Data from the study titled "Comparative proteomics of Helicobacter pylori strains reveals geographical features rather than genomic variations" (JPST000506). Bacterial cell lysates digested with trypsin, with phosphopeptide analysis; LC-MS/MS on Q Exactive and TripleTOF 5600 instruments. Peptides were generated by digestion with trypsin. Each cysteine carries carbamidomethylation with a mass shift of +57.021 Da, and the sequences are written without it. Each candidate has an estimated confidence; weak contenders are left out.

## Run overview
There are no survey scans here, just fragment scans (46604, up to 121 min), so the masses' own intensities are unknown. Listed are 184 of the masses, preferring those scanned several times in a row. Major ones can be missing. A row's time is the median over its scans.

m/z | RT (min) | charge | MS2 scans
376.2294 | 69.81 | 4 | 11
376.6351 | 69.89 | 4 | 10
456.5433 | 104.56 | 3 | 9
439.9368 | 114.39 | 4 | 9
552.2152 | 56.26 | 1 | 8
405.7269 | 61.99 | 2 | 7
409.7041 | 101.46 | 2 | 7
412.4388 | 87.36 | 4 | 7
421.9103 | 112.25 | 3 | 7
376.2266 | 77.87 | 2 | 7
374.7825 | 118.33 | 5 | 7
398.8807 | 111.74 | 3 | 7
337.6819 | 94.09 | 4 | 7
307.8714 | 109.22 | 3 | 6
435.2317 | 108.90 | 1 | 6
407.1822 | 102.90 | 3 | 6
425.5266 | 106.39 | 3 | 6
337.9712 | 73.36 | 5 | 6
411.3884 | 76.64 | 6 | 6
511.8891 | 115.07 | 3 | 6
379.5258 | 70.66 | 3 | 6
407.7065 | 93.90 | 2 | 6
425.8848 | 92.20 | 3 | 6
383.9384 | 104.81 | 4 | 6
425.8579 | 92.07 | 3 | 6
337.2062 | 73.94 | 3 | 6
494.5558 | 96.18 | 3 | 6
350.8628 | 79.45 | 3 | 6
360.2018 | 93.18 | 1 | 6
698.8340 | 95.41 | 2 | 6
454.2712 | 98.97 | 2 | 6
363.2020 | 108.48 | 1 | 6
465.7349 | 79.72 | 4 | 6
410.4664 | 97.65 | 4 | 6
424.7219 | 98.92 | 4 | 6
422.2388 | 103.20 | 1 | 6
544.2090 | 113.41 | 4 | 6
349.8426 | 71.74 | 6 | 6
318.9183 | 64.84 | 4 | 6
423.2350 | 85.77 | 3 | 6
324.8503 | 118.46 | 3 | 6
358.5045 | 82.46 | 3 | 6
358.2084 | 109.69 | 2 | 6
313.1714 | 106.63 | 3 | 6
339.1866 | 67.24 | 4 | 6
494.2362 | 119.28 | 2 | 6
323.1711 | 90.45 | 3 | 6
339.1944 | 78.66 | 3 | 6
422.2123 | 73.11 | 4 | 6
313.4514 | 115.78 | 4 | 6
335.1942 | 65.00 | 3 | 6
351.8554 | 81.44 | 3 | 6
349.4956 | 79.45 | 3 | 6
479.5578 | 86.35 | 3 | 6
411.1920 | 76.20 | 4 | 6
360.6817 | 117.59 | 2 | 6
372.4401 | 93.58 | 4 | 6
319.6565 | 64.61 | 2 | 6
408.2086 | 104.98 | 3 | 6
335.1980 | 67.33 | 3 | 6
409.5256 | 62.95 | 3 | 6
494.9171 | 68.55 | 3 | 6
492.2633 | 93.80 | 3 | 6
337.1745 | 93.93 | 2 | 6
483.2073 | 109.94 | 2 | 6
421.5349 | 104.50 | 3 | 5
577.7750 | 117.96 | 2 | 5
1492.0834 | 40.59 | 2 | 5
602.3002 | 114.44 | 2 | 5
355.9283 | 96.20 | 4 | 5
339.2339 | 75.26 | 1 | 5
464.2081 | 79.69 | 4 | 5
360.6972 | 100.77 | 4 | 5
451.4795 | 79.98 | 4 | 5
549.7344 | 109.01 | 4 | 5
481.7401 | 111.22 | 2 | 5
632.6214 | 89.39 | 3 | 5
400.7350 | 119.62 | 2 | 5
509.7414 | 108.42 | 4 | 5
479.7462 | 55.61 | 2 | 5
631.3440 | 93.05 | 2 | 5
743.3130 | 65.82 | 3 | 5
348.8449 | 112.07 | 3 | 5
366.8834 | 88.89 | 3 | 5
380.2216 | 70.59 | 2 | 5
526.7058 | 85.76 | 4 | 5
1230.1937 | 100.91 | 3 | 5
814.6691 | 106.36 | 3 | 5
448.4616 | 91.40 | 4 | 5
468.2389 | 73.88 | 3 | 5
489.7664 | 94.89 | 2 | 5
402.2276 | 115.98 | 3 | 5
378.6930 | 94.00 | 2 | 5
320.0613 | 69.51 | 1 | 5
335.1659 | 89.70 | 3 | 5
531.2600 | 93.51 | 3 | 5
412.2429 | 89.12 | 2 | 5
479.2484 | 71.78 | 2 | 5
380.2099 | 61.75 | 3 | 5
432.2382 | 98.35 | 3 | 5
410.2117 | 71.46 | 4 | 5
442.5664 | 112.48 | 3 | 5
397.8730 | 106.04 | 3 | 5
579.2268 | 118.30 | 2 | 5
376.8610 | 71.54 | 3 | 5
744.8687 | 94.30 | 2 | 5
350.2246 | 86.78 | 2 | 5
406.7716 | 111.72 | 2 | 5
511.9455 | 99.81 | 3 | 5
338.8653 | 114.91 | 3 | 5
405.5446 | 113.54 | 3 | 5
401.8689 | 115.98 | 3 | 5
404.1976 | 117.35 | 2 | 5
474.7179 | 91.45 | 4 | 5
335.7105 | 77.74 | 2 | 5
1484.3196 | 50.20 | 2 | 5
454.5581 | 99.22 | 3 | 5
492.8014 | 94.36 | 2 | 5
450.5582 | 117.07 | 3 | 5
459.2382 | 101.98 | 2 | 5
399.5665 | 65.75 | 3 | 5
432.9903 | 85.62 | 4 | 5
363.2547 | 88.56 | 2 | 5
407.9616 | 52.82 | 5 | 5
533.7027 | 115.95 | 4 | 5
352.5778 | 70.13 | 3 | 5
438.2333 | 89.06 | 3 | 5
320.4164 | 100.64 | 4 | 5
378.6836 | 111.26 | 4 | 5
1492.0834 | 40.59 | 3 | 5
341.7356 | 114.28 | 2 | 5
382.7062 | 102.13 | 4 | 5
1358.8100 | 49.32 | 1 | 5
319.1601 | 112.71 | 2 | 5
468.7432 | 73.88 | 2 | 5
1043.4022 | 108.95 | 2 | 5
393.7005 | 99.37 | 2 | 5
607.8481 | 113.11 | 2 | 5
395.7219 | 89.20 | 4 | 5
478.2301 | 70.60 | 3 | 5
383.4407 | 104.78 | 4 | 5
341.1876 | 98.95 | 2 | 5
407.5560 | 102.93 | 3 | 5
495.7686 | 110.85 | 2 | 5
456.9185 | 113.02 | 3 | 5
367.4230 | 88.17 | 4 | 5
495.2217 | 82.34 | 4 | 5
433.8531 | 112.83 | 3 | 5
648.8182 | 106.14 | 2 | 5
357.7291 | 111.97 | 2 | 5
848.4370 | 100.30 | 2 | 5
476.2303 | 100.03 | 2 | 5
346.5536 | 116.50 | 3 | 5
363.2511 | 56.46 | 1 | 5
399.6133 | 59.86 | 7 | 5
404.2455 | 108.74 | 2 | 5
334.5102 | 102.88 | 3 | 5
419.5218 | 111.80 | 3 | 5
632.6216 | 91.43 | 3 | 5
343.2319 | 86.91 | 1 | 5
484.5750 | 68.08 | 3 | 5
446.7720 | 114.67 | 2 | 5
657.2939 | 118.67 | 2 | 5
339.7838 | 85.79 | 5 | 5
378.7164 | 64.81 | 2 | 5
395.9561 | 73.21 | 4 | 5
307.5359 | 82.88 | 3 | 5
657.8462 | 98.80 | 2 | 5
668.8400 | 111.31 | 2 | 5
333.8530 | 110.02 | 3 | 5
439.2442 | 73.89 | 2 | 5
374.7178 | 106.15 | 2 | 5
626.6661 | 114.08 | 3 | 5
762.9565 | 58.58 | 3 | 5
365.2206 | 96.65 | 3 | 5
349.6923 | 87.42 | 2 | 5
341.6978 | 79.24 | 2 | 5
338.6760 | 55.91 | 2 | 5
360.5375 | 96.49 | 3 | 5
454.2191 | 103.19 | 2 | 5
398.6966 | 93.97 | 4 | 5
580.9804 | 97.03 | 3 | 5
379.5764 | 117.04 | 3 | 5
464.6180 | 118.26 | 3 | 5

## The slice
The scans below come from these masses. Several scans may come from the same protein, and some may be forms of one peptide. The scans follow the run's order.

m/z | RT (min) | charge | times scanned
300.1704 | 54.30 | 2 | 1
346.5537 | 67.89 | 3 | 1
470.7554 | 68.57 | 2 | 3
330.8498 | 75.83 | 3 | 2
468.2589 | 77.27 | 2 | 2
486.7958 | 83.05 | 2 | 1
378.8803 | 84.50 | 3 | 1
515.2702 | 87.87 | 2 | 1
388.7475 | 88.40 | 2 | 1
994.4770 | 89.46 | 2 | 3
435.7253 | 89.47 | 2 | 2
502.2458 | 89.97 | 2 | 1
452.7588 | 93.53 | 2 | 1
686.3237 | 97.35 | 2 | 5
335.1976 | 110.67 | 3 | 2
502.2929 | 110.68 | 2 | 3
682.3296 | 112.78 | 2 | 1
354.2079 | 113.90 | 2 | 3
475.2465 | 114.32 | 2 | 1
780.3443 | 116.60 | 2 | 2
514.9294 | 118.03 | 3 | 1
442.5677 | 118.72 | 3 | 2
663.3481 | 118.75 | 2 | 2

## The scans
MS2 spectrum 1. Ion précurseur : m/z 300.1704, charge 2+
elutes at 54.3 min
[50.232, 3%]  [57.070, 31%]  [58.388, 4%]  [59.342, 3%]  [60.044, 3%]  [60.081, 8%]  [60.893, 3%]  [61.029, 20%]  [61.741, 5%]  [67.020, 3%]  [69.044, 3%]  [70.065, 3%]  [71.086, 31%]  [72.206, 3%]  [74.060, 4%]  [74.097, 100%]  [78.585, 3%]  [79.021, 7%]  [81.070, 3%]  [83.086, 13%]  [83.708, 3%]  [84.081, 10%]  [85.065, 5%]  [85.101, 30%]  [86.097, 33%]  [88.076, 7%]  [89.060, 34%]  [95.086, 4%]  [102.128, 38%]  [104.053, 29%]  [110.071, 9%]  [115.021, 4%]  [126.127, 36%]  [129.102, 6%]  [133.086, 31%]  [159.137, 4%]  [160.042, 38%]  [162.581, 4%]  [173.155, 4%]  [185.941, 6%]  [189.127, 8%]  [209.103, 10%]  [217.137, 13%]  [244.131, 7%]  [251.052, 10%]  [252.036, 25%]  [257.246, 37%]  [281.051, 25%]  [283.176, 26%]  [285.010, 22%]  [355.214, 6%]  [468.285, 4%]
Peptide: unassigned

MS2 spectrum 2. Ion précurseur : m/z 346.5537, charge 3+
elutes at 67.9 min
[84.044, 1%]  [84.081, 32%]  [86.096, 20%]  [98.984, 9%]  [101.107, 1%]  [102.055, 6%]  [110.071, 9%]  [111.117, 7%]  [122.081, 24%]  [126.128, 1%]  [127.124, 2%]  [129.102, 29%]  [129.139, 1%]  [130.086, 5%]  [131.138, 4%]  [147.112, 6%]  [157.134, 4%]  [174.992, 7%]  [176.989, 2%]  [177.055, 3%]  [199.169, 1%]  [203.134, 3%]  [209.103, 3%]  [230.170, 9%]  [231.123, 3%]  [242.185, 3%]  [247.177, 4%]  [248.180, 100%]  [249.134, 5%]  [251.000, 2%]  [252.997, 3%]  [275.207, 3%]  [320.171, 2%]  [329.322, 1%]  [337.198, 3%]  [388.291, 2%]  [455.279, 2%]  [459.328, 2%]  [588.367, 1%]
Peptide: KHALEALKK
Match probability: 0.99
Peak labels:
[84.044, 1%](imm E-H2O)  [84.081, 32%](imm K-NH3)  [86.096, 20%](imm L/I)  [98.984, 9%](?)  [101.107, 1%](a1)  [102.055, 6%](imm E)  [110.071, 9%](imm H)  [111.117, 7%](?)  [122.081, 24%](?)  [126.128, 1%](?)  [127.124, 2%](?)  [129.102, 29%](y1-H2O)  [129.139, 1%](?)  [130.086, 5%](y1-NH3)  [131.138, 4%](?)  [147.112, 6%](y1)  [157.134, 4%](?)  [174.992, 7%](?)  [176.989, 2%](?)  [177.055, 3%](?)  [199.169, 1%](?)  [203.134, 3%](?)  [209.103, 3%](?)  [230.170, 9%](y4^2)  [231.123, 3%](?)  [242.185, 3%](?)  [247.177, 4%](?)  [248.180, 100%](?)  [249.134, 5%](b2-NH3)  [251.000, 2%](?)  [252.997, 3%](?)  [275.207, 3%](y2)  [320.171, 2%](b3-NH3)  [329.322, 1%](?)  [337.198, 3%](b3)  [388.291, 2%](y3)  [455.279, 2%](y8^2)  [459.328, 2%](y4)  [588.367, 1%](y5)

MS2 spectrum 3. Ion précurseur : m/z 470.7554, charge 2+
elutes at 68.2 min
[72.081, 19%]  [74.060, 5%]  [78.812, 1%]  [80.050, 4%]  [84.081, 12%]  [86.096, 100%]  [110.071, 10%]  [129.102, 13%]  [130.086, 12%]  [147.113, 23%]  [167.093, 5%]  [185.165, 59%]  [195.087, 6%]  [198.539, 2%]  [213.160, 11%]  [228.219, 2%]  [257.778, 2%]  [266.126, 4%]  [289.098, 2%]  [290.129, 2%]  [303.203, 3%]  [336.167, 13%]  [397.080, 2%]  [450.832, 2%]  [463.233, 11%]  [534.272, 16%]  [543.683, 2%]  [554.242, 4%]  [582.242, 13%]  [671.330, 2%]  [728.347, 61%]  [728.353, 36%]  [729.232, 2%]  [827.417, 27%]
Peptide: IVGHACGVK
Match probability: 0.99
Peak labels:
[72.081, 19%](imm V)  [74.060, 5%](?)  [78.812, 1%](?)  [80.050, 4%](?)  [84.081, 12%](imm K-NH3)  [86.096, 100%](imm L/I)  [110.071, 10%](imm H)  [129.102, 13%](y1-H2O)  [130.086, 12%](y1-NH3)  [147.113, 23%](y1)  [167.093, 5%](internal-GH-CO)  [185.165, 59%](a2)  [195.087, 6%](internal-GH)  [198.539, 2%](?)  [213.160, 11%](b2)  [228.219, 2%](?)  [257.778, 2%](?)  [266.126, 4%](internal-GHA)  [289.098, 2%](internal-ACG)  [290.129, 2%](?)  [303.203, 3%](y3)  [336.167, 13%](y6^2)  [397.080, 2%](?)  [450.832, 2%](?)  [463.233, 11%](y4)  [534.272, 16%](y5)  [543.683, 2%](?)  [554.242, 4%](?)  [582.242, 13%](?)  [671.330, 2%](y6)  [728.347, 61%](?)  [728.353, 36%](y7)  [729.232, 2%](?)  [827.417, 27%](y8)

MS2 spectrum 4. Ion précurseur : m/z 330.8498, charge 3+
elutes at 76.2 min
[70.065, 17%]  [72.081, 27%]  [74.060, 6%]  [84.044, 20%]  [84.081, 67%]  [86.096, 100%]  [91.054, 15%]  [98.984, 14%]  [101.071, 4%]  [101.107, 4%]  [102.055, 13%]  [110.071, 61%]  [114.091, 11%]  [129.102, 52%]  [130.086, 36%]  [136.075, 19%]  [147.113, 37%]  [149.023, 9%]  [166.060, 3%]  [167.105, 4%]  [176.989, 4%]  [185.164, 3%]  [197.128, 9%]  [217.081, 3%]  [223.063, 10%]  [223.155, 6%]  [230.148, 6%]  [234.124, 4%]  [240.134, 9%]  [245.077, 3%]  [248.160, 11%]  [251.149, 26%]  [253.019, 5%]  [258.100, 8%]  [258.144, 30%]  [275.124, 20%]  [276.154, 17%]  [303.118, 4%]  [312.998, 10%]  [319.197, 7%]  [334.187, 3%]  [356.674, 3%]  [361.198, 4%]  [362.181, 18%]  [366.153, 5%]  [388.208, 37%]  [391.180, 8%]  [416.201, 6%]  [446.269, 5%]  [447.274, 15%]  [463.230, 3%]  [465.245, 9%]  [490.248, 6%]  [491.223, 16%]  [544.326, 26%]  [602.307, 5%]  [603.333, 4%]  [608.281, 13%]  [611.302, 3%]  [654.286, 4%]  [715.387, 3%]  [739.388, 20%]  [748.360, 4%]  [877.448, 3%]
Peptide: LHHLVDEK
Match probability: 0.99
Peak labels:
[70.065, 17%](?)  [72.081, 27%](imm V)  [74.060, 6%](y1^2)  [84.044, 20%](imm E-H2O)  [84.081, 67%](imm K-NH3)  [86.096, 100%](imm L/I)  [91.054, 15%](?)  [98.984, 14%](?)  [101.071, 4%](?)  [101.107, 4%](imm K)  [102.055, 13%](imm E)  [110.071, 61%](imm H)  [114.091, 11%](?)  [129.102, 52%](y1-H2O)  [130.086, 36%](y1-NH3)  [136.075, 19%](?)  [147.113, 37%](y1)  [149.023, 9%](?)  [166.060, 3%](?)  [167.105, 4%](?)  [176.989, 4%](?)  [185.164, 3%](?)  [197.128, 9%](?)  [217.081, 3%](internal-DE-CO)  [223.063, 10%](?)  [223.155, 6%](a2)  [230.148, 6%](?)  [234.124, 4%](?)  [240.134, 9%](?)  [245.077, 3%](internal-DE)  [248.160, 11%](?)  [251.149, 26%](b2)  [253.019, 5%](?)  [258.100, 8%](?)  [258.144, 30%](y2-H2O)  [275.124, 20%](internal-HH)  [276.154, 17%](y2)  [303.118, 4%](?)  [312.998, 10%](?)  [319.197, 7%](?)  [334.187, 3%](?)  [356.674, 3%](?)  [361.198, 4%](?)  [362.181, 18%](?)  [366.153, 5%](?)  [388.208, 37%](b3)  [391.180, 8%](y3)  [416.201, 6%](?)  [446.269, 5%](?)  [447.274, 15%](?)  [463.230, 3%](?)  [465.245, 9%](internal-HLVD)  [490.248, 6%](y4)  [491.223, 16%](?)  [544.326, 26%](?)  [602.307, 5%](?)  [603.333, 4%](y5)  [608.281, 13%](?)  [611.302, 3%](?)  [654.286, 4%](?)  [715.387, 3%](b6)  [739.388, 20%](?)  [748.360, 4%](?)  [877.448, 3%](y7)

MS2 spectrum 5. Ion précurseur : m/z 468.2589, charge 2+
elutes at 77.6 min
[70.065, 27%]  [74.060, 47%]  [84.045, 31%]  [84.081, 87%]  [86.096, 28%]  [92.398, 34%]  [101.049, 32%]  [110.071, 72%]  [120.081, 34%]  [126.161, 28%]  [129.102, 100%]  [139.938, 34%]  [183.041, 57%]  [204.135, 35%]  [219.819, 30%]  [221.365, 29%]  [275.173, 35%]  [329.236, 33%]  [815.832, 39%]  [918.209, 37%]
Peptide: unknown

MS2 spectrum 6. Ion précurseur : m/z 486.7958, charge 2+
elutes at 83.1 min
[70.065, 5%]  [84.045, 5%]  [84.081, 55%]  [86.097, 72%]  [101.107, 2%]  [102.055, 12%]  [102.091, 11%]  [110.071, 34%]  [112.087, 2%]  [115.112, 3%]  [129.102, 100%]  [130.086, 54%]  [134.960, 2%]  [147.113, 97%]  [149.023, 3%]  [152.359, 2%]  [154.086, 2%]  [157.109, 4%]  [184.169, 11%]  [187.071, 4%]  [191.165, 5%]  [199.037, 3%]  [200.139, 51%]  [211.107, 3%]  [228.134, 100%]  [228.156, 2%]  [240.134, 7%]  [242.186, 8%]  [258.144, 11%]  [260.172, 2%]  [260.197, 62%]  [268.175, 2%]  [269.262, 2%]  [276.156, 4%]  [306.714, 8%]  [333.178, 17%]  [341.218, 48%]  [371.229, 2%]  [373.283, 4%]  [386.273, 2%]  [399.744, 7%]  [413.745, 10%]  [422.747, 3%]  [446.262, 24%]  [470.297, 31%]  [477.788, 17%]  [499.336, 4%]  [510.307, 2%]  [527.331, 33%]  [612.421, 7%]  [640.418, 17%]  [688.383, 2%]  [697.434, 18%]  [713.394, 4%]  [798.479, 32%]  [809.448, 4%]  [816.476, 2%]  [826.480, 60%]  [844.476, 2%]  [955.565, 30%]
Peptide: RKLELGEK
Match probability: 0.85
Alternative assignments: RLKEIGEK [0.15]
Peak labels (first sequence):
[70.065, 5%](?)  [84.045, 5%](imm E-H2O)  [84.081, 55%](imm K-NH3)  [86.097, 72%](imm L/I)  [101.107, 2%](imm K)  [102.055, 12%](imm E)  [102.091, 11%](?)  [110.071, 34%](?)  [112.087, 2%](imm R-NH3)  [115.112, 3%](?)  [129.102, 100%](y1-H2O)  [130.086, 54%](y1-NH3)  [134.960, 2%](?)  [147.113, 97%](y1)  [149.023, 3%](?)  [152.359, 2%](?)  [154.086, 2%](?)  [157.109, 4%](?)  [184.169, 11%](?)  [187.071, 4%](internal-GE)  [191.165, 5%](?)  [199.037, 3%](?)  [200.139, 51%](?)  [211.107, 3%](?)  [228.134, 100%](?)  [228.156, 2%](?)  [240.134, 7%](?)  [242.186, 8%](internal-KL)  [258.144, 11%](y2-H2O)  [260.172, 2%](?)  [260.197, 62%](?)  [268.175, 2%](b2-NH3)  [269.262, 2%](?)  [276.156, 4%](y2)  [306.714, 8%](?)  [333.178, 17%](y3)  [341.218, 48%](?)  [371.229, 2%](internal-KLE)  [373.283, 4%](?)  [386.273, 2%](?)  [399.744, 7%](y7-H2O^2)  [413.745, 10%](b7^2)  [422.747, 3%](?)  [446.262, 24%](y4)  [470.297, 31%](?)  [477.788, 17%](precursor-H2O^2)  [499.336, 4%](a4)  [510.307, 2%](b4-NH3)  [527.331, 33%](b4)  [612.421, 7%](a5)  [640.418, 17%](b5)  [688.383, 2%](y6)  [697.434, 18%](b6)  [713.394, 4%](?)  [798.479, 32%](y7-H2O)  [809.448, 4%](b7-NH3)  [816.476, 2%](y7)  [826.480, 60%](b7)  [844.476, 2%](?)  [955.565, 30%](?)

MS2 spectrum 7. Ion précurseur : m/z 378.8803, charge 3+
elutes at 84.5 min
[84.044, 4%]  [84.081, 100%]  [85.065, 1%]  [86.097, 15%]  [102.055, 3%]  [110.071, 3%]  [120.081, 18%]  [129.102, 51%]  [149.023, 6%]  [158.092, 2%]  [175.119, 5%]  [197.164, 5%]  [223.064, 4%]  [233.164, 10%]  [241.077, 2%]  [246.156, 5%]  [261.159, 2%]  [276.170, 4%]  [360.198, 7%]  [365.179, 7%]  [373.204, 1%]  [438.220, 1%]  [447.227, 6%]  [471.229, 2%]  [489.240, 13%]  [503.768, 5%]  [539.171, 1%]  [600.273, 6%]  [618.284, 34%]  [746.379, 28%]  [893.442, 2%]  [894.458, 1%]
Peptide: KLFKEENAR
Match probability: 0.99
Peak labels:
[84.044, 4%](imm E-H2O)  [84.081, 100%](imm K-NH3)  [85.065, 1%](?)  [86.097, 15%](imm L/I)  [102.055, 3%](imm E)  [110.071, 3%](?)  [120.081, 18%](imm F)  [129.102, 51%](?)  [149.023, 6%](?)  [158.092, 2%](y1-NH3)  [175.119, 5%](y1)  [197.164, 5%](?)  [223.064, 4%](?)  [233.164, 10%](internal-LF-CO)  [241.077, 2%](?)  [246.156, 5%](y2)  [261.159, 2%](internal-LF)  [276.170, 4%](internal-FK)  [360.198, 7%](y3)  [365.179, 7%](y6-NH3^2)  [373.204, 1%](precursor-NH3^3)  [438.220, 1%](y7-H2O^2)  [447.227, 6%](y7^2)  [471.229, 2%](y4-H2O)  [489.240, 13%](y4)  [503.768, 5%](y8^2)  [539.171, 1%](?)  [600.273, 6%](y5-H2O)  [618.284, 34%](y5)  [746.379, 28%](y6)  [893.442, 2%](y7)  [894.458, 1%](?)

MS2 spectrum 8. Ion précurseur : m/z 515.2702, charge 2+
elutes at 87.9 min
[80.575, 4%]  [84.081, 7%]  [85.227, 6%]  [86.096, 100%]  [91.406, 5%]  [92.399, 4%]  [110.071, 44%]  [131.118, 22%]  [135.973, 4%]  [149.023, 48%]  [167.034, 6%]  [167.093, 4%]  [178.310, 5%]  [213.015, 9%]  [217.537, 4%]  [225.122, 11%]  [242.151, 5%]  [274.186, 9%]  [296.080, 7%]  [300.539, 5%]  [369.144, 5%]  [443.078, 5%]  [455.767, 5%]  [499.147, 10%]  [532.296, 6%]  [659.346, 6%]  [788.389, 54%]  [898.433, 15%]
Peptide: IQEQVQER
Match probability: 0.45
Peak labels:
[80.575, 4%](?)  [84.081, 7%](?)  [85.227, 6%](?)  [86.096, 100%](imm L/I)  [91.406, 5%](?)  [92.399, 4%](?)  [110.071, 44%](?)  [131.118, 22%](?)  [135.973, 4%](?)  [149.023, 48%](?)  [167.034, 6%](?)  [167.093, 4%](?)  [178.310, 5%](?)  [213.015, 9%](?)  [217.537, 4%](?)  [225.122, 11%](b2-NH3)  [242.151, 5%](b2)  [274.186, 9%](?)  [296.080, 7%](?)  [300.539, 5%](?)  [369.144, 5%](?)  [443.078, 5%](?)  [455.767, 5%](?)  [499.147, 10%](?)  [532.296, 6%](?)  [659.346, 6%](y5)  [788.389, 54%](y6)  [898.433, 15%](y7-H2O)

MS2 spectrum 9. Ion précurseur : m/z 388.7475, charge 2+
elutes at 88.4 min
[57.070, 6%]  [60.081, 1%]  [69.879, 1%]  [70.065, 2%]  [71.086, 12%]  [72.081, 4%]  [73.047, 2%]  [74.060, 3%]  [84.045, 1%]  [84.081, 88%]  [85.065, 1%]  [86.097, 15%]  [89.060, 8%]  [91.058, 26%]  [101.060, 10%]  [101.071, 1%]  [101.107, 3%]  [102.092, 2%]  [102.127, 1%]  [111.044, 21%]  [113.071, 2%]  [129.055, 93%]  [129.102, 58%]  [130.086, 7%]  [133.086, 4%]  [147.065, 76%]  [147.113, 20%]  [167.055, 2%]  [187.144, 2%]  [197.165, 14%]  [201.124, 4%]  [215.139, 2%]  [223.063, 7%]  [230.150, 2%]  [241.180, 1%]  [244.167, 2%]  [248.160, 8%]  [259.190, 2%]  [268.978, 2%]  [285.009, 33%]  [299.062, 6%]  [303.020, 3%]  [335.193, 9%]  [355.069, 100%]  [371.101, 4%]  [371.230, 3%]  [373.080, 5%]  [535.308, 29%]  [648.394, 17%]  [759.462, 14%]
Peptide: KISLSTK
Match probability: 0.90
Peak labels:
[57.070, 6%](?)  [60.081, 1%](?)  [69.879, 1%](?)  [70.065, 2%](?)  [71.086, 12%](?)  [72.081, 4%](?)  [73.047, 2%](?)  [74.060, 3%](imm T)  [84.045, 1%](?)  [84.081, 88%](imm K-NH3)  [85.065, 1%](?)  [86.097, 15%](imm L/I)  [89.060, 8%](?)  [91.058, 26%](?)  [101.060, 10%](?)  [101.071, 1%](?)  [101.107, 3%](a1)  [102.092, 2%](?)  [102.127, 1%](?)  [111.044, 21%](?)  [113.071, 2%](?)  [129.055, 93%](?)  [129.102, 58%](y1-H2O)  [130.086, 7%](y1-NH3)  [133.086, 4%](?)  [147.065, 76%](?)  [147.113, 20%](y1)  [167.055, 2%](?)  [187.144, 2%](?)  [197.165, 14%](?)  [201.124, 4%](?)  [215.139, 2%](?)  [223.063, 7%](?)  [230.150, 2%](y2-H2O)  [241.180, 1%](?)  [244.167, 2%](?)  [248.160, 8%](y2)  [259.190, 2%](?)  [268.978, 2%](?)  [285.009, 33%](?)  [299.062, 6%](?)  [303.020, 3%](?)  [335.193, 9%](y3)  [355.069, 100%](?)  [371.101, 4%](?)  [371.230, 3%](?)  [373.080, 5%](?)  [535.308, 29%](y5)  [648.394, 17%](y6)  [759.462, 14%](?)

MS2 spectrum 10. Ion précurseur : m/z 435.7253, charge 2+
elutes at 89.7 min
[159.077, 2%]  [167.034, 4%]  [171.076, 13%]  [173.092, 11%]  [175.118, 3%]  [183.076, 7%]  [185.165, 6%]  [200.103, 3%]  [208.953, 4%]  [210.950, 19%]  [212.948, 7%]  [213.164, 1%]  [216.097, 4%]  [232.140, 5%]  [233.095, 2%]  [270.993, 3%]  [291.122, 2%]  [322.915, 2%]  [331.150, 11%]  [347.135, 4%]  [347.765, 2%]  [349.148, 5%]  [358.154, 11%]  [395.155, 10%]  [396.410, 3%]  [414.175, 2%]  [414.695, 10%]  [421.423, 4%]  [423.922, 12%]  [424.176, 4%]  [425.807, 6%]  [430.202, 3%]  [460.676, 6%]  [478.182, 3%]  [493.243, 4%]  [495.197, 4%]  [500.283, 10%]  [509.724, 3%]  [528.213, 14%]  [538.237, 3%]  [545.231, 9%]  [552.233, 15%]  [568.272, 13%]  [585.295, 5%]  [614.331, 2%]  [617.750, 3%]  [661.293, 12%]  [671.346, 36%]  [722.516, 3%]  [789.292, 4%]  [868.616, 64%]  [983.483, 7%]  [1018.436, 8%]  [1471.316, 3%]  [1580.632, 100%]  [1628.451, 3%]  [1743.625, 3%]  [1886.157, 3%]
Peptide: AQGNPIDR
Match probability: 0.90
Peak labels:
[159.077, 2%](?)  [167.034, 4%](?)  [171.076, 13%](?)  [173.092, 11%](?)  [175.118, 3%](y1)  [183.076, 7%](b2-NH3)  [185.165, 6%](?)  [200.103, 3%](b2)  [208.953, 4%](?)  [210.950, 19%](?)  [212.948, 7%](?)  [213.164, 1%](?)  [216.097, 4%](?)  [232.140, 5%](?)  [233.095, 2%](?)  [270.993, 3%](?)  [291.122, 2%](?)  [322.915, 2%](?)  [331.150, 11%](?)  [347.135, 4%](?)  [347.765, 2%](?)  [349.148, 5%](?)  [358.154, 11%](?)  [395.155, 10%](?)  [396.410, 3%](?)  [414.175, 2%](?)  [414.695, 10%](?)  [421.423, 4%](?)  [423.922, 12%](?)  [424.176, 4%](?)  [425.807, 6%](?)  [430.202, 3%](?)  [460.676, 6%](?)  [478.182, 3%](?)  [493.243, 4%](?)  [495.197, 4%](?)  [500.283, 10%](y4)  [509.724, 3%](?)  [528.213, 14%](?)  [538.237, 3%](?)  [545.231, 9%](?)  [552.233, 15%](?)  [568.272, 13%](?)  [585.295, 5%](?)  [614.331, 2%](y5)  [617.750, 3%](?)  [661.293, 12%](?)  [671.346, 36%](y6)  [722.516, 3%](?)  [789.292, 4%](?)  [868.616, 64%](?)  [983.483, 7%](?)  [1018.436, 8%](?)  [1471.316, 3%](?)  [1580.632, 100%](?)  [1628.451, 3%](?)  [1743.625, 3%](?)  [1886.157, 3%](?)

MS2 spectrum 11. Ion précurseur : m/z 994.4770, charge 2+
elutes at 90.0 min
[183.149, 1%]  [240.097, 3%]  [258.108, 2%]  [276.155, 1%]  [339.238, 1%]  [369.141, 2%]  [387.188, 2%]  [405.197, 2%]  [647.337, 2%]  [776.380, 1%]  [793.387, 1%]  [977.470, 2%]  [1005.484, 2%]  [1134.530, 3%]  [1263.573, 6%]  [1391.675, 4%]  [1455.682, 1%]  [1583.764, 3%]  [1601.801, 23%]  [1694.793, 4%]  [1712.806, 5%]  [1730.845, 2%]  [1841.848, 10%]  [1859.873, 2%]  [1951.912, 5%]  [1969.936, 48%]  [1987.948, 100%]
Peptide: EQEPIKEETQENKEEK
Match probability: 0.99
Peak labels:
[183.149, 1%](?)  [240.097, 3%](b2-H2O)  [258.108, 2%](b2)  [276.155, 1%](y2)  [339.238, 1%](internal-PIK)  [369.141, 2%](b3-H2O)  [387.188, 2%](y3-H2O)  [405.197, 2%](y3)  [647.337, 2%](y5)  [776.380, 1%](y6)  [793.387, 1%](?)  [977.470, 2%](?)  [1005.484, 2%](y8)  [1134.530, 3%](y9)  [1263.573, 6%](y10)  [1391.675, 4%](y11)  [1455.682, 1%](b12)  [1583.764, 3%](b13)  [1601.801, 23%](y13)  [1694.793, 4%](b14-H2O)  [1712.806, 5%](b14)  [1730.845, 2%](y14)  [1841.848, 10%](b15)  [1859.873, 2%](?)  [1951.912, 5%](?)  [1969.936, 48%](?)  [1987.948, 100%](precursor)

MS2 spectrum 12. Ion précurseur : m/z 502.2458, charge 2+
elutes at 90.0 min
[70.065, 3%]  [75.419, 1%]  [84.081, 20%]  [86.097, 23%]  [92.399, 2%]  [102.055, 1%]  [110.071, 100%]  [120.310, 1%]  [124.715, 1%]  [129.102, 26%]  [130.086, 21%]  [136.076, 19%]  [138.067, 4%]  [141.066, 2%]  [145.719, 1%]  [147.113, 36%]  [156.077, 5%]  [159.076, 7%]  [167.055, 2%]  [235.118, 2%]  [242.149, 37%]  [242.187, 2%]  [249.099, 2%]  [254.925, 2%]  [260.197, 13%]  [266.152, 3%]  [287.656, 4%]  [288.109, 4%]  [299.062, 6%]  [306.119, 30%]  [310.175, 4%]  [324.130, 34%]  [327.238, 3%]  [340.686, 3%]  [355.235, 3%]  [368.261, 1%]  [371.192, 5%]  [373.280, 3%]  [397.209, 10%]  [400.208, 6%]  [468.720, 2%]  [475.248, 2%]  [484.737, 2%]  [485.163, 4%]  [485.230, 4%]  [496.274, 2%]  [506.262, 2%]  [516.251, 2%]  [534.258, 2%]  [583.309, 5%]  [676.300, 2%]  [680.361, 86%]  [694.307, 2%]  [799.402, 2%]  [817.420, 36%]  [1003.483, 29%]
Peptide: GEHPSVSYK
Match probability: 0.99
Peak labels:
[70.065, 3%](imm P)  [75.419, 1%](?)  [84.081, 20%](imm K-NH3)  [86.097, 23%](?)  [92.399, 2%](?)  [102.055, 1%](imm E)  [110.071, 100%](imm H)  [120.310, 1%](?)  [124.715, 1%](?)  [129.102, 26%](y1-H2O)  [130.086, 21%](y1-NH3)  [136.076, 19%](imm Y)  [138.067, 4%](?)  [141.066, 2%](?)  [145.719, 1%](?)  [147.113, 36%](y1)  [156.077, 5%](?)  [159.076, 7%](a2)  [167.055, 2%](?)  [235.118, 2%](internal-HP)  [242.149, 37%](?)  [242.187, 2%](?)  [249.099, 2%](?)  [254.925, 2%](?)  [260.197, 13%](?)  [266.152, 3%](?)  [287.656, 4%](?)  [288.109, 4%](?)  [299.062, 6%](?)  [306.119, 30%](b3-H2O)  [310.175, 4%](y2)  [324.130, 34%](b3)  [327.238, 3%](?)  [340.686, 3%](y6^2)  [355.235, 3%](?)  [368.261, 1%](?)  [371.192, 5%](internal-PSVS)  [373.280, 3%](?)  [397.209, 10%](y3)  [400.208, 6%](y7-H2O^2)  [468.720, 2%](?)  [475.248, 2%](?)  [484.737, 2%](?)  [485.163, 4%](?)  [485.230, 4%](?)  [496.274, 2%](y4)  [506.262, 2%](?)  [516.251, 2%](?)  [534.258, 2%](internal-PSVSY)  [583.309, 5%](y5)  [676.300, 2%](b7-H2O)  [680.361, 86%](y6)  [694.307, 2%](?)  [799.402, 2%](y7-H2O)  [817.420, 36%](y7)  [1003.483, 29%](precursor)

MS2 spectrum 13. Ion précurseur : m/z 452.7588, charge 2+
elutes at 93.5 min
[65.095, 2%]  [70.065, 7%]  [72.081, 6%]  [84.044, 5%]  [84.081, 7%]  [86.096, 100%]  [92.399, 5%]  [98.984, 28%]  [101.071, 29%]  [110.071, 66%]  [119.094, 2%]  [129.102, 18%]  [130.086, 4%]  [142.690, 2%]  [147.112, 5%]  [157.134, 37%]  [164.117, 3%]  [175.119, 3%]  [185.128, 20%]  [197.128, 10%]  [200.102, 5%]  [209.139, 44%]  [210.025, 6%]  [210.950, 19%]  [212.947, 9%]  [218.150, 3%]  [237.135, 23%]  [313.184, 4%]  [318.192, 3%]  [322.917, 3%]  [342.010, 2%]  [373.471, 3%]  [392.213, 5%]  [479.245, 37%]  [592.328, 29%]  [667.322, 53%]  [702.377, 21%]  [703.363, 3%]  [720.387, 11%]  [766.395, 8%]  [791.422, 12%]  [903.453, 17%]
Peptide: LAQISSSAK
Match probability: 0.99
Peak labels:
[65.095, 2%](?)  [70.065, 7%](?)  [72.081, 6%](?)  [84.044, 5%](imm Q-NH3)  [84.081, 7%](imm K-NH3)  [86.096, 100%](imm L/I)  [92.399, 5%](?)  [98.984, 28%](?)  [101.071, 29%](imm Q)  [110.071, 66%](?)  [119.094, 2%](?)  [129.102, 18%](y1-H2O)  [130.086, 4%](y1-NH3)  [142.690, 2%](?)  [147.112, 5%](y1)  [157.134, 37%](a2)  [164.117, 3%](?)  [175.119, 3%](?)  [185.128, 20%](b2)  [197.128, 10%](?)  [200.102, 5%](internal-AQ)  [209.139, 44%](?)  [210.025, 6%](?)  [210.950, 19%](?)  [212.947, 9%](?)  [218.150, 3%](y2)  [237.135, 23%](?)  [313.184, 4%](b3)  [318.192, 3%](?)  [322.917, 3%](?)  [342.010, 2%](?)  [373.471, 3%](?)  [392.213, 5%](y4)  [479.245, 37%](y5)  [592.328, 29%](y6)  [667.322, 53%](?)  [702.377, 21%](y7-H2O)  [703.363, 3%](y7-NH3)  [720.387, 11%](y7)  [766.395, 8%](?)  [791.422, 12%](y8)  [903.453, 17%](?)

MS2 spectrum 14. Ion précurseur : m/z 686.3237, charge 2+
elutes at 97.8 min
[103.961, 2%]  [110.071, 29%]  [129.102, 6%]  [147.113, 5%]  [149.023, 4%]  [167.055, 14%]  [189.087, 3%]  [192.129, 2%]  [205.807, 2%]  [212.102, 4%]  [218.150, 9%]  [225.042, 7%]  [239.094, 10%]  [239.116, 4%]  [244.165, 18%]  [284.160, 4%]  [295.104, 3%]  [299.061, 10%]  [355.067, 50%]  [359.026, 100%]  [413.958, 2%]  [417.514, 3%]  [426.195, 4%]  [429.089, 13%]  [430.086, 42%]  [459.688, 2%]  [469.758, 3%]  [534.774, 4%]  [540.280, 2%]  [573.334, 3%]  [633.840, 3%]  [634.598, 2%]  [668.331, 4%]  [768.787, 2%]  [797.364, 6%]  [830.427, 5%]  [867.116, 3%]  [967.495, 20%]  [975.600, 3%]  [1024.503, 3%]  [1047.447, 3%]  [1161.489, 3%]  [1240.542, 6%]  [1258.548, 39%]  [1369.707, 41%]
Peptide: IPNNENDTETPK
Match probability: 0.90
Peak labels:
[103.961, 2%](?)  [110.071, 29%](?)  [129.102, 6%](y1-H2O)  [147.113, 5%](y1)  [149.023, 4%](?)  [167.055, 14%](?)  [189.087, 3%](?)  [192.129, 2%](?)  [205.807, 2%](?)  [212.102, 4%](?)  [218.150, 9%](?)  [225.042, 7%](?)  [239.094, 10%](?)  [239.116, 4%](?)  [244.165, 18%](y2)  [284.160, 4%](?)  [295.104, 3%](?)  [299.061, 10%](?)  [355.067, 50%](?)  [359.026, 100%](?)  [413.958, 2%](?)  [417.514, 3%](?)  [426.195, 4%](?)  [429.089, 13%](?)  [430.086, 42%](?)  [459.688, 2%](?)  [469.758, 3%](?)  [534.774, 4%](?)  [540.280, 2%](?)  [573.334, 3%](?)  [633.840, 3%](?)  [634.598, 2%](?)  [668.331, 4%](?)  [768.787, 2%](?)  [797.364, 6%](?)  [830.427, 5%](?)  [867.116, 3%](?)  [967.495, 20%](?)  [975.600, 3%](?)  [1024.503, 3%](?)  [1047.447, 3%](y9)  [1161.489, 3%](y10)  [1240.542, 6%](y11-H2O)  [1258.548, 39%](y11)  [1369.707, 41%](?)

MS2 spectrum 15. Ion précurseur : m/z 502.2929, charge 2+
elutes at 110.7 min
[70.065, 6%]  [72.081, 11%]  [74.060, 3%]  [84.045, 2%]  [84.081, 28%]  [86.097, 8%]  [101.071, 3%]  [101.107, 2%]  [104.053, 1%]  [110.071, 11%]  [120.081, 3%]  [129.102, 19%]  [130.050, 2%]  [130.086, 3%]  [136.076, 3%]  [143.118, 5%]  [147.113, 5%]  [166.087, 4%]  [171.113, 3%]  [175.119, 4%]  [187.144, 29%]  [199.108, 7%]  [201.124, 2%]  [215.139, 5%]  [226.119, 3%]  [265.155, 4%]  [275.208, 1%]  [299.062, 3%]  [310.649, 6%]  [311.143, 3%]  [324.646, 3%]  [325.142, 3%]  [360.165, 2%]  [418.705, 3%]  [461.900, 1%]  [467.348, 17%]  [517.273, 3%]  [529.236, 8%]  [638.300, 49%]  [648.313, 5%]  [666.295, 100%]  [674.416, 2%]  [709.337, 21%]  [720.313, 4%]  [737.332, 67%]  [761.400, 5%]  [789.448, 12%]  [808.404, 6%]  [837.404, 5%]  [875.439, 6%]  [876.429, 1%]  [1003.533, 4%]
Peptide: TLDANTLKK
Match probability: 0.90
Peak labels:
[70.065, 6%](?)  [72.081, 11%](?)  [74.060, 3%](a1)  [84.045, 2%](?)  [84.081, 28%](imm K-NH3)  [86.097, 8%](imm L/I)  [101.071, 3%](?)  [101.107, 2%](imm K)  [104.053, 1%](?)  [110.071, 11%](?)  [120.081, 3%](?)  [129.102, 19%](y1-H2O)  [130.050, 2%](?)  [130.086, 3%](y1-NH3)  [136.076, 3%](?)  [143.118, 5%](?)  [147.113, 5%](y1)  [166.087, 4%](?)  [171.113, 3%](?)  [175.119, 4%](?)  [187.144, 29%](a2)  [199.108, 7%](?)  [201.124, 2%](?)  [215.139, 5%](b2)  [226.119, 3%](?)  [265.155, 4%](?)  [275.208, 1%](y2)  [299.062, 3%](?)  [310.649, 6%](?)  [311.143, 3%](?)  [324.646, 3%](?)  [325.142, 3%](?)  [360.165, 2%](?)  [418.705, 3%](?)  [461.900, 1%](?)  [467.348, 17%](?)  [517.273, 3%](?)  [529.236, 8%](?)  [638.300, 49%](?)  [648.313, 5%](?)  [666.295, 100%](?)  [674.416, 2%](y6)  [709.337, 21%](?)  [720.313, 4%](?)  [737.332, 67%](?)  [761.400, 5%](?)  [789.448, 12%](y7)  [808.404, 6%](?)  [837.404, 5%](?)  [875.439, 6%](?)  [876.429, 1%](?)  [1003.533, 4%](?)

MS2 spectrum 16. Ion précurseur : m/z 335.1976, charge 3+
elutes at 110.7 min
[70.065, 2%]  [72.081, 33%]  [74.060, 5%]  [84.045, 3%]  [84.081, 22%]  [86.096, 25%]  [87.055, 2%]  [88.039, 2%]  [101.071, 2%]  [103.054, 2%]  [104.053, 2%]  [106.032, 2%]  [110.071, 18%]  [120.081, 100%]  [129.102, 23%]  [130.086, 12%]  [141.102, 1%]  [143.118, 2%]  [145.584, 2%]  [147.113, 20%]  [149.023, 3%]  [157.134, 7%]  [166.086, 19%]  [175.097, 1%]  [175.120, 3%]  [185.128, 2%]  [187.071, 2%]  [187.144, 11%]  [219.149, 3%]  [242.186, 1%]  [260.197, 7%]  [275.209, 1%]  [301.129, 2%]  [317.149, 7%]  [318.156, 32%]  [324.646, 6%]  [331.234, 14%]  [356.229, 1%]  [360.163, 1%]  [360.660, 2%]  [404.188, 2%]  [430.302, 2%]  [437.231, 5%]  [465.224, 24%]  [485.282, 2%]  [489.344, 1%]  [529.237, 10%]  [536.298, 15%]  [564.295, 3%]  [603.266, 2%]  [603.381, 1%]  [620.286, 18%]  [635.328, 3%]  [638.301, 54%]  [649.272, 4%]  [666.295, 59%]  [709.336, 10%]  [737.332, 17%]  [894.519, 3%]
Peptide: TLDANTLKK
Match probability: 0.90
Peak labels:
[70.065, 2%](?)  [72.081, 33%](?)  [74.060, 5%](y1^2)  [84.045, 3%](?)  [84.081, 22%](imm K-NH3)  [86.096, 25%](imm L/I)  [87.055, 2%](imm N)  [88.039, 2%](imm D)  [101.071, 2%](?)  [103.054, 2%](?)  [104.053, 2%](?)  [106.032, 2%](?)  [110.071, 18%](?)  [120.081, 100%](?)  [129.102, 23%](y1-H2O)  [130.086, 12%](y1-NH3)  [141.102, 1%](?)  [143.118, 2%](?)  [145.584, 2%](?)  [147.113, 20%](y1)  [149.023, 3%](?)  [157.134, 7%](?)  [166.086, 19%](?)  [175.097, 1%](?)  [175.120, 3%](?)  [185.128, 2%](?)  [187.071, 2%](?)  [187.144, 11%](a2)  [219.149, 3%](?)  [242.186, 1%](?)  [260.197, 7%](?)  [275.209, 1%](y2)  [301.129, 2%](?)  [317.149, 7%](?)  [318.156, 32%](?)  [324.646, 6%](?)  [331.234, 14%](?)  [356.229, 1%](?)  [360.163, 1%](?)  [360.660, 2%](?)  [404.188, 2%](?)  [430.302, 2%](?)  [437.231, 5%](?)  [465.224, 24%](?)  [485.282, 2%](?)  [489.344, 1%](y4)  [529.237, 10%](?)  [536.298, 15%](?)  [564.295, 3%](?)  [603.266, 2%](?)  [603.381, 1%](y5)  [620.286, 18%](?)  [635.328, 3%](?)  [638.301, 54%](?)  [649.272, 4%](?)  [666.295, 59%](?)  [709.336, 10%](?)  [737.332, 17%](?)  [894.519, 3%](?)

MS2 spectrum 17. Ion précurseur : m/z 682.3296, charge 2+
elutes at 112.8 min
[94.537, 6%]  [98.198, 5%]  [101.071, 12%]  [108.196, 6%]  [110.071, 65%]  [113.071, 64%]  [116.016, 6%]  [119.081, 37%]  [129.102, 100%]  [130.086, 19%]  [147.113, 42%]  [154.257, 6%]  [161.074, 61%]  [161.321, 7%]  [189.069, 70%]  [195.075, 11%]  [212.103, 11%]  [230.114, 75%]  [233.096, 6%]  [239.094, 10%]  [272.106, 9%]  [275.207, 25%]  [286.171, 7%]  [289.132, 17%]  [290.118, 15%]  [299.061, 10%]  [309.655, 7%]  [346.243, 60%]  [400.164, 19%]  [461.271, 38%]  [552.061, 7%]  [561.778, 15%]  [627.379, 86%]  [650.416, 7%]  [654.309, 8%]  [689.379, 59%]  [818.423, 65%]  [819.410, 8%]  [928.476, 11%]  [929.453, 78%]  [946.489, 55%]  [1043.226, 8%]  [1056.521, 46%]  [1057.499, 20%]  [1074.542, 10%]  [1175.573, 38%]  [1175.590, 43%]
Peptide: GMTQQELDDAKK
Match probability: 0.99
Peak labels:
[94.537, 6%](?)  [98.198, 5%](?)  [101.071, 12%](imm Q)  [108.196, 6%](?)  [110.071, 65%](?)  [113.071, 64%](?)  [116.016, 6%](?)  [119.081, 37%](?)  [129.102, 100%](y1-H2O)  [130.086, 19%](y1-NH3)  [147.113, 42%](y1)  [154.257, 6%](?)  [161.074, 61%](a2)  [161.321, 7%](?)  [189.069, 70%](b2)  [195.075, 11%](?)  [212.103, 11%](internal-TQ-H2O)  [230.114, 75%](internal-TQ)  [233.096, 6%](internal-MT)  [239.094, 10%](?)  [272.106, 9%](b3-H2O)  [275.207, 25%](y2)  [286.171, 7%](?)  [289.132, 17%](?)  [290.118, 15%](b3)  [299.061, 10%](?)  [309.655, 7%](?)  [346.243, 60%](y3)  [400.164, 19%](b4-H2O)  [461.271, 38%](y4)  [552.061, 7%](?)  [561.778, 15%](?)  [627.379, 86%](?)  [650.416, 7%](?)  [654.309, 8%](?)  [689.379, 59%](y6)  [818.423, 65%](y7)  [819.410, 8%](?)  [928.476, 11%](y8-H2O)  [929.453, 78%](y8-NH3)  [946.489, 55%](y8)  [1043.226, 8%](?)  [1056.521, 46%](y9-H2O)  [1057.499, 20%](?)  [1074.542, 10%](y9)  [1175.573, 38%](?)  [1175.590, 43%](y10)

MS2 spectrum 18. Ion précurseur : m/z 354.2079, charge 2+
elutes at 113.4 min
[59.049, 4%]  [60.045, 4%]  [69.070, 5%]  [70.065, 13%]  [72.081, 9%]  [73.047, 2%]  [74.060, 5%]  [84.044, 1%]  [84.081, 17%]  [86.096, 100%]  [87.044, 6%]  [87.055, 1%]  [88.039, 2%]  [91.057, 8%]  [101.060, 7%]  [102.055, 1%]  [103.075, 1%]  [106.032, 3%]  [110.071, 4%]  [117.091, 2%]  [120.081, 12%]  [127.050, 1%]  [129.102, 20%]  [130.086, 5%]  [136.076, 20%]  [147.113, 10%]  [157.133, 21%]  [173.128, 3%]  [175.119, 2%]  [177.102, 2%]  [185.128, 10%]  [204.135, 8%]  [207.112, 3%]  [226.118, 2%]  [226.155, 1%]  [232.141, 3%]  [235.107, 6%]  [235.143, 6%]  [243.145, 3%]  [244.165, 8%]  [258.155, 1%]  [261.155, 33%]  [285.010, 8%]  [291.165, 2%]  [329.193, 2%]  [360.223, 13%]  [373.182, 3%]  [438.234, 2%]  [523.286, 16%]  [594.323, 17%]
Peptide: IAYVGGK
Match probability: 0.99
Peak labels:
[59.049, 4%](?)  [60.045, 4%](?)  [69.070, 5%](?)  [70.065, 13%](?)  [72.081, 9%](imm V)  [73.047, 2%](?)  [74.060, 5%](?)  [84.044, 1%](?)  [84.081, 17%](imm K-NH3)  [86.096, 100%](imm L/I)  [87.044, 6%](?)  [87.055, 1%](?)  [88.039, 2%](?)  [91.057, 8%](?)  [101.060, 7%](?)  [102.055, 1%](?)  [103.075, 1%](?)  [106.032, 3%](?)  [110.071, 4%](?)  [117.091, 2%](?)  [120.081, 12%](?)  [127.050, 1%](?)  [129.102, 20%](y1-H2O)  [130.086, 5%](y1-NH3)  [136.076, 20%](imm Y)  [147.113, 10%](y1)  [157.133, 21%](a2)  [173.128, 3%](?)  [175.119, 2%](?)  [177.102, 2%](?)  [185.128, 10%](b2)  [204.135, 8%](y2)  [207.112, 3%](internal-AY-CO)  [226.118, 2%](?)  [226.155, 1%](?)  [232.141, 3%](?)  [235.107, 6%](internal-AY)  [235.143, 6%](?)  [243.145, 3%](y3-H2O)  [244.165, 8%](?)  [258.155, 1%](?)  [261.155, 33%](y3)  [285.010, 8%](?)  [291.165, 2%](?)  [329.193, 2%](?)  [360.223, 13%](y4)  [373.182, 3%](?)  [438.234, 2%](?)  [523.286, 16%](y5)  [594.323, 17%](y6)

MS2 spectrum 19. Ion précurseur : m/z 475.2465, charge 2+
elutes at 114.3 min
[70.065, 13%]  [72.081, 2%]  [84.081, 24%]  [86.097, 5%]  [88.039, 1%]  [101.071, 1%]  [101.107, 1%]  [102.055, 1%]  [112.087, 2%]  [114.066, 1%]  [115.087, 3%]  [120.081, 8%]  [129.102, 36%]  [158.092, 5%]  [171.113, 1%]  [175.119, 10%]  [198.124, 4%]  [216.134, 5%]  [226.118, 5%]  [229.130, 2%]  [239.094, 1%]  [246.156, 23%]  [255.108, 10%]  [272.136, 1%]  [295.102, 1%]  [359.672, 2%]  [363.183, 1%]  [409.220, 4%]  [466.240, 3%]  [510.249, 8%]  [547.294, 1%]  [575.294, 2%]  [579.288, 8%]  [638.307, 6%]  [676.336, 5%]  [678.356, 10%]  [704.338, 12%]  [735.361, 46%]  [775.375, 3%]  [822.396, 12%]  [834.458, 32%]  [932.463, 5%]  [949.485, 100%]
Peptide: DRVGFEAR
Match probability: 0.99
Peak labels:
[70.065, 13%](?)  [72.081, 2%](imm V)  [84.081, 24%](?)  [86.097, 5%](?)  [88.039, 1%](a1)  [101.071, 1%](?)  [101.107, 1%](?)  [102.055, 1%](imm E)  [112.087, 2%](imm R-NH3)  [114.066, 1%](?)  [115.087, 3%](?)  [120.081, 8%](imm F)  [129.102, 36%](?)  [158.092, 5%](y1-NH3)  [171.113, 1%](?)  [175.119, 10%](y1)  [198.124, 4%](?)  [216.134, 5%](?)  [226.118, 5%](?)  [229.130, 2%](y2-NH3)  [239.094, 1%](?)  [246.156, 23%](y2)  [255.108, 10%](b2-NH3)  [272.136, 1%](b2)  [295.102, 1%](?)  [359.672, 2%](?)  [363.183, 1%](?)  [409.220, 4%](y7-NH3^2)  [466.240, 3%](precursor-H2O^2)  [510.249, 8%](?)  [547.294, 1%](?)  [575.294, 2%](b5)  [579.288, 8%](y5)  [638.307, 6%](?)  [676.336, 5%](?)  [678.356, 10%](y6)  [704.338, 12%](b6)  [735.361, 46%](?)  [775.375, 3%](b7)  [822.396, 12%](?)  [834.458, 32%](y7)  [932.463, 5%](?)  [949.485, 100%](precursor)

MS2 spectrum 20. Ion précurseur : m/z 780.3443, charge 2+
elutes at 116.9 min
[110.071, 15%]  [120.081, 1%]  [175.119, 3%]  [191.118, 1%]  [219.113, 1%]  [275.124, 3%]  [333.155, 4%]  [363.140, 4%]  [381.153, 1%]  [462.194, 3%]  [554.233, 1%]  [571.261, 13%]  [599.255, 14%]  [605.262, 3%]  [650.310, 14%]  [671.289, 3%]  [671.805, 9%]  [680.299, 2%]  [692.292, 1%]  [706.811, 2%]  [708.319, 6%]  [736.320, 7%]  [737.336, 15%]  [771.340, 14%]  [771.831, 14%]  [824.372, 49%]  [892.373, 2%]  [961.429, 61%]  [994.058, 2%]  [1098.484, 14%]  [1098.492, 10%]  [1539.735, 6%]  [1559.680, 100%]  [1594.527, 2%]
Peptide: FANEHHSSPCAFR
Match probability: 0.99
Peak labels:
[110.071, 15%](imm H)  [120.081, 1%](imm F)  [175.119, 3%](y1)  [191.118, 1%](a2)  [219.113, 1%](b2)  [275.124, 3%](internal-HH)  [333.155, 4%](b3)  [363.140, 4%](internal-NEH-H2O)  [381.153, 1%](internal-NEH)  [462.194, 3%](b4)  [554.233, 1%](?)  [571.261, 13%](a5)  [599.255, 14%](b5)  [605.262, 3%](y10-H2O^2)  [650.310, 14%](y5)  [671.289, 3%](y11^2)  [671.805, 9%](?)  [680.299, 2%](?)  [692.292, 1%](?)  [706.811, 2%](y12^2)  [708.319, 6%](a6)  [736.320, 7%](b6)  [737.336, 15%](y6)  [771.340, 14%](precursor-H2O^2)  [771.831, 14%](precursor-NH3^2)  [824.372, 49%](y7)  [892.373, 2%](b8-H2O)  [961.429, 61%](y8)  [994.058, 2%](?)  [1098.484, 14%](?)  [1098.492, 10%](y9)  [1539.735, 6%](?)  [1559.680, 100%](precursor)  [1594.527, 2%](?)

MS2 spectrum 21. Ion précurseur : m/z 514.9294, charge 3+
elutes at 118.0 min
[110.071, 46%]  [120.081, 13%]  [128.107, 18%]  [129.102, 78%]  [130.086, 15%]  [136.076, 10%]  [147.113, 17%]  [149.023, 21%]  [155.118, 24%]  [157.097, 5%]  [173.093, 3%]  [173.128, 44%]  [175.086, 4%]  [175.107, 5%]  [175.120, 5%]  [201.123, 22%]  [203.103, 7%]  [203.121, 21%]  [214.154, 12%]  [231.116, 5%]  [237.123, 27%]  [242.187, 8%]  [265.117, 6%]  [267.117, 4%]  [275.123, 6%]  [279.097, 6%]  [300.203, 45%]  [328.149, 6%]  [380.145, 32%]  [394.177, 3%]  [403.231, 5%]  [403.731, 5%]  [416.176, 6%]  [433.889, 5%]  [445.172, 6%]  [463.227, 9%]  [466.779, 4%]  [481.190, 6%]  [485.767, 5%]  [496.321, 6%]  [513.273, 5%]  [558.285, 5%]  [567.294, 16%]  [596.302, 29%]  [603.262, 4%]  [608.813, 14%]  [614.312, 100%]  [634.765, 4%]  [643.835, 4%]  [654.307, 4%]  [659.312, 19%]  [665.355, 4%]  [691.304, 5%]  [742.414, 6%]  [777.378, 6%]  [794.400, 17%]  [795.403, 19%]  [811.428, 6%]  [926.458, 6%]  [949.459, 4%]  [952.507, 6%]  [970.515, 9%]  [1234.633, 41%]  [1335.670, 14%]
Peptide: no reliable match

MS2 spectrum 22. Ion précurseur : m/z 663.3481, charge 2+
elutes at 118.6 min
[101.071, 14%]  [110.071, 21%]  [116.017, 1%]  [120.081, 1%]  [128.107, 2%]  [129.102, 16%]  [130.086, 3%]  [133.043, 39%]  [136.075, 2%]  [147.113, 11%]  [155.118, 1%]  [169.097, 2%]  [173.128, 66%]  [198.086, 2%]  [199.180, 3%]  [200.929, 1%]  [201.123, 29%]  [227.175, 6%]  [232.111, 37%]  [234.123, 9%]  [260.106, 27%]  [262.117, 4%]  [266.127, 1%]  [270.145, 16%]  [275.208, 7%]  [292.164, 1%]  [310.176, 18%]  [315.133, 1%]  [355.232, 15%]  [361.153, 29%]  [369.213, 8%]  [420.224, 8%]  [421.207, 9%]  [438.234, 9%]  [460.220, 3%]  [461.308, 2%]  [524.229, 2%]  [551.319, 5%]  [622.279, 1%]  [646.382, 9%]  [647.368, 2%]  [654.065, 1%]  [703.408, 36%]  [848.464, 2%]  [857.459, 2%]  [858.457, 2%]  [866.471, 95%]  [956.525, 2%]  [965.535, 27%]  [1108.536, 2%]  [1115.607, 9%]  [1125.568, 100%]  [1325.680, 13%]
Peptide: TVCVYGGQSVKK
Match probability: 0.99
Peak labels:
[101.071, 14%](imm Q)  [110.071, 21%](?)  [116.017, 1%](?)  [120.081, 1%](?)  [128.107, 2%](?)  [129.102, 16%](y1-H2O)  [130.086, 3%](y1-NH3)  [133.043, 39%](imm C(cam))  [136.075, 2%](imm Y)  [147.113, 11%](y1)  [155.118, 1%](?)  [169.097, 2%](?)  [173.128, 66%](a2)  [198.086, 2%](?)  [199.180, 3%](?)  [200.929, 1%](?)  [201.123, 29%](b2)  [227.175, 6%](?)  [232.111, 37%](internal-VC-CO)  [234.123, 9%](?)  [260.106, 27%](internal-VC)  [262.117, 4%](?)  [266.127, 1%](?)  [270.145, 16%](?)  [275.208, 7%](y2)  [292.164, 1%](?)  [310.176, 18%](?)  [315.133, 1%](?)  [355.232, 15%](?)  [361.153, 29%](b3)  [369.213, 8%](?)  [420.224, 8%](?)  [421.207, 9%](?)  [438.234, 9%](?)  [460.220, 3%](b4)  [461.308, 2%](y4)  [524.229, 2%](?)  [551.319, 5%](?)  [622.279, 1%](?)  [646.382, 9%](y6)  [647.368, 2%](?)  [654.065, 1%](?)  [703.408, 36%](y7)  [848.464, 2%](y8-H2O)  [857.459, 2%](?)  [858.457, 2%](?)  [866.471, 95%](y8)  [956.525, 2%](?)  [965.535, 27%](y9)  [1108.536, 2%](y10-NH3)  [1115.607, 9%](?)  [1125.568, 100%](y10)  [1325.680, 13%](precursor)

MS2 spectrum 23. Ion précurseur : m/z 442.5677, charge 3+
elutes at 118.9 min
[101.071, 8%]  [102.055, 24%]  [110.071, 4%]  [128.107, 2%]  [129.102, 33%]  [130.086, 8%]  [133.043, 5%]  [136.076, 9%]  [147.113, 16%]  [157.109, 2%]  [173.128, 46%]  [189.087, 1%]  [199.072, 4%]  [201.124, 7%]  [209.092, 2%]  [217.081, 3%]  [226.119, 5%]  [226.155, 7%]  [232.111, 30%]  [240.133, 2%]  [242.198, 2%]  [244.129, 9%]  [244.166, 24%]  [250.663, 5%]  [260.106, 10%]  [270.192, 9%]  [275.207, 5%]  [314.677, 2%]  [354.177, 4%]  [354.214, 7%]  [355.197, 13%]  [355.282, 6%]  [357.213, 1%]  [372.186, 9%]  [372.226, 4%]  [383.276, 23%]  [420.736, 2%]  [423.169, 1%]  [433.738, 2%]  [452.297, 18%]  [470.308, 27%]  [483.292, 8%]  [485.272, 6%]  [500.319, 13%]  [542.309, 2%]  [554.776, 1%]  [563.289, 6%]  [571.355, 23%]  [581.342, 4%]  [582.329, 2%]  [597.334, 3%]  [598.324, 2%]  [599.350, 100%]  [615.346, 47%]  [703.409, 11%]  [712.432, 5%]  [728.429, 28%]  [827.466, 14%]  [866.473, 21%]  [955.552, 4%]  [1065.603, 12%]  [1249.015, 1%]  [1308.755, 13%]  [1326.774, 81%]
The same neutral mass as scan 22, in a different charge state and at about the same time. The peaks in common include that scan's b2, y1, y2, y7 and y8.
Peptide: TVCVYGGQSVKK
Match probability: 0.90
Peak labels:
[101.071, 8%](imm Q)  [102.055, 24%](?)  [110.071, 4%](?)  [128.107, 2%](?)  [129.102, 33%](y1-H2O)  [130.086, 8%](y1-NH3)  [133.043, 5%](imm C(cam))  [136.076, 9%](imm Y)  [147.113, 16%](y1)  [157.109, 2%](?)  [173.128, 46%](a2)  [189.087, 1%](?)  [199.072, 4%](?)  [201.124, 7%](b2)  [209.092, 2%](?)  [217.081, 3%](?)  [226.119, 5%](?)  [226.155, 7%](?)  [232.111, 30%](?)  [240.133, 2%](?)  [242.198, 2%](?)  [244.129, 9%](?)  [244.166, 24%](?)  [250.663, 5%](?)  [260.106, 10%](?)  [270.192, 9%](?)  [275.207, 5%](y2)  [314.677, 2%](?)  [354.177, 4%](?)  [354.214, 7%](?)  [355.197, 13%](?)  [355.282, 6%](?)  [357.213, 1%](?)  [372.186, 9%](?)  [372.226, 4%](?)  [383.276, 23%](?)  [420.736, 2%](?)  [423.169, 1%](?)  [433.738, 2%](y8^2)  [452.297, 18%](?)  [470.308, 27%](?)  [483.292, 8%](?)  [485.272, 6%](?)  [500.319, 13%](?)  [542.309, 2%](?)  [554.776, 1%](y10-NH3^2)  [563.289, 6%](y10^2)  [571.355, 23%](y5-H2O)  [581.342, 4%](?)  [582.329, 2%](?)  [597.334, 3%](?)  [598.324, 2%](?)  [599.350, 100%](?)  [615.346, 47%](?)  [703.409, 11%](y7)  [712.432, 5%](?)  [728.429, 28%](?)  [827.466, 14%](?)  [866.473, 21%](y8)  [955.552, 4%](?)  [1065.603, 12%](?)  [1249.015, 1%](?)  [1308.755, 13%](?)  [1326.774, 81%](?)
Likely interfering peptide: RIISEIDKQPK, charge 3, m/z 442.93; its peaks: y2 at 244.166; b2 at 270.192; y3 at 372.226; b3 at 383.276; b4 at 470.308; y4 at 500.319; b5 at 599.350; y5 at 615.346; b6 at 712.432; y6 at 728.429; b7 at 827.466; b8 at 955.552

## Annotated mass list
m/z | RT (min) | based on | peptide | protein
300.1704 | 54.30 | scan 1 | no label | -
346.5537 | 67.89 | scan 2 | KHALEALKK | oorC
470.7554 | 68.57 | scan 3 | IVGHACGVK | acnB
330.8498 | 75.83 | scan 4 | LHHLVDEK | rpoBC
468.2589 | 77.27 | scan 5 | no label | -
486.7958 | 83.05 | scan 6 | RKLELGEK | mqo
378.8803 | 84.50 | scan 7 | KLFKEENAR | rpoBC
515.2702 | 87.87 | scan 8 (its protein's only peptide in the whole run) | IQEQVQER (only a guess) | Arginine decarboxylase (A0A1Q2SC90), if the peptide is right (rests on one peptide)
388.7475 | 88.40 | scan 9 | KISLSTK | a variant or close relative of rpsA
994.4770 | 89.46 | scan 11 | EQEPIKEETQENKEEK | a variant or close relative of Poly E-rich protein (A0AAE7P663)
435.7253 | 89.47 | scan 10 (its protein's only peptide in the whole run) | AQGNPIDR | iceA1 (rests on one peptide)
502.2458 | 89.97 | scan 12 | GEHPSVSYK | rpsA
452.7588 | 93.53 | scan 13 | LAQISSSAK | mqo
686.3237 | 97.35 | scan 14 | IPNNENDTETPK | a variant or close relative of Poly E-rich protein (A0AAE7P663)
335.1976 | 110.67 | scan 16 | TLDANTLKK | a variant or close relative of oipA
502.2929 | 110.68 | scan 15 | TLDANTLKK | a variant or close relative of oipA
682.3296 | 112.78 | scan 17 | GMTQQELDDAKK | Insulinase family protein (A0AAE7TSN3)
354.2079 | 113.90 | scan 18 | IAYVGGK | a variant or close relative of hugZ
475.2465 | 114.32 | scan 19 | DRVGFEAR | rpoBC
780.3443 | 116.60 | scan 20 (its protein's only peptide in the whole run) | FANEHHSSPCAFR | a variant or close relative of dxs (rests on one peptide)
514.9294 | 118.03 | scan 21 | no label | -
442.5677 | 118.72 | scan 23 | TVCVYGGQSVKK | rhpA
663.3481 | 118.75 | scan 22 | TVCVYGGQSVKK | rhpA

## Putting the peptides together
- Scans 4, 7 and 19: 3 peptides of Bifunctional DNA-directed RNA polymerase subunit beta-beta' (rpoBC, O25806). These scans cover residues 555-562, 1267-1274 and 2793-2801 of its 2890 residues.
- Scans 6 and 13: 2 peptides of Malate:quinone oxidoreductase (mqo, O24913). These scans cover residues 41-49 and 387-394 of its 450 residues.
- Scans 9 and 12: 2 peptides of Small ribosomal subunit protein bS1 (rpsA, P56008) or of its close relatives.
- Scans 11 and 14: 2 peptides of Poly E-rich protein (HG562_01865, A0AAE7P663) or of its close relatives.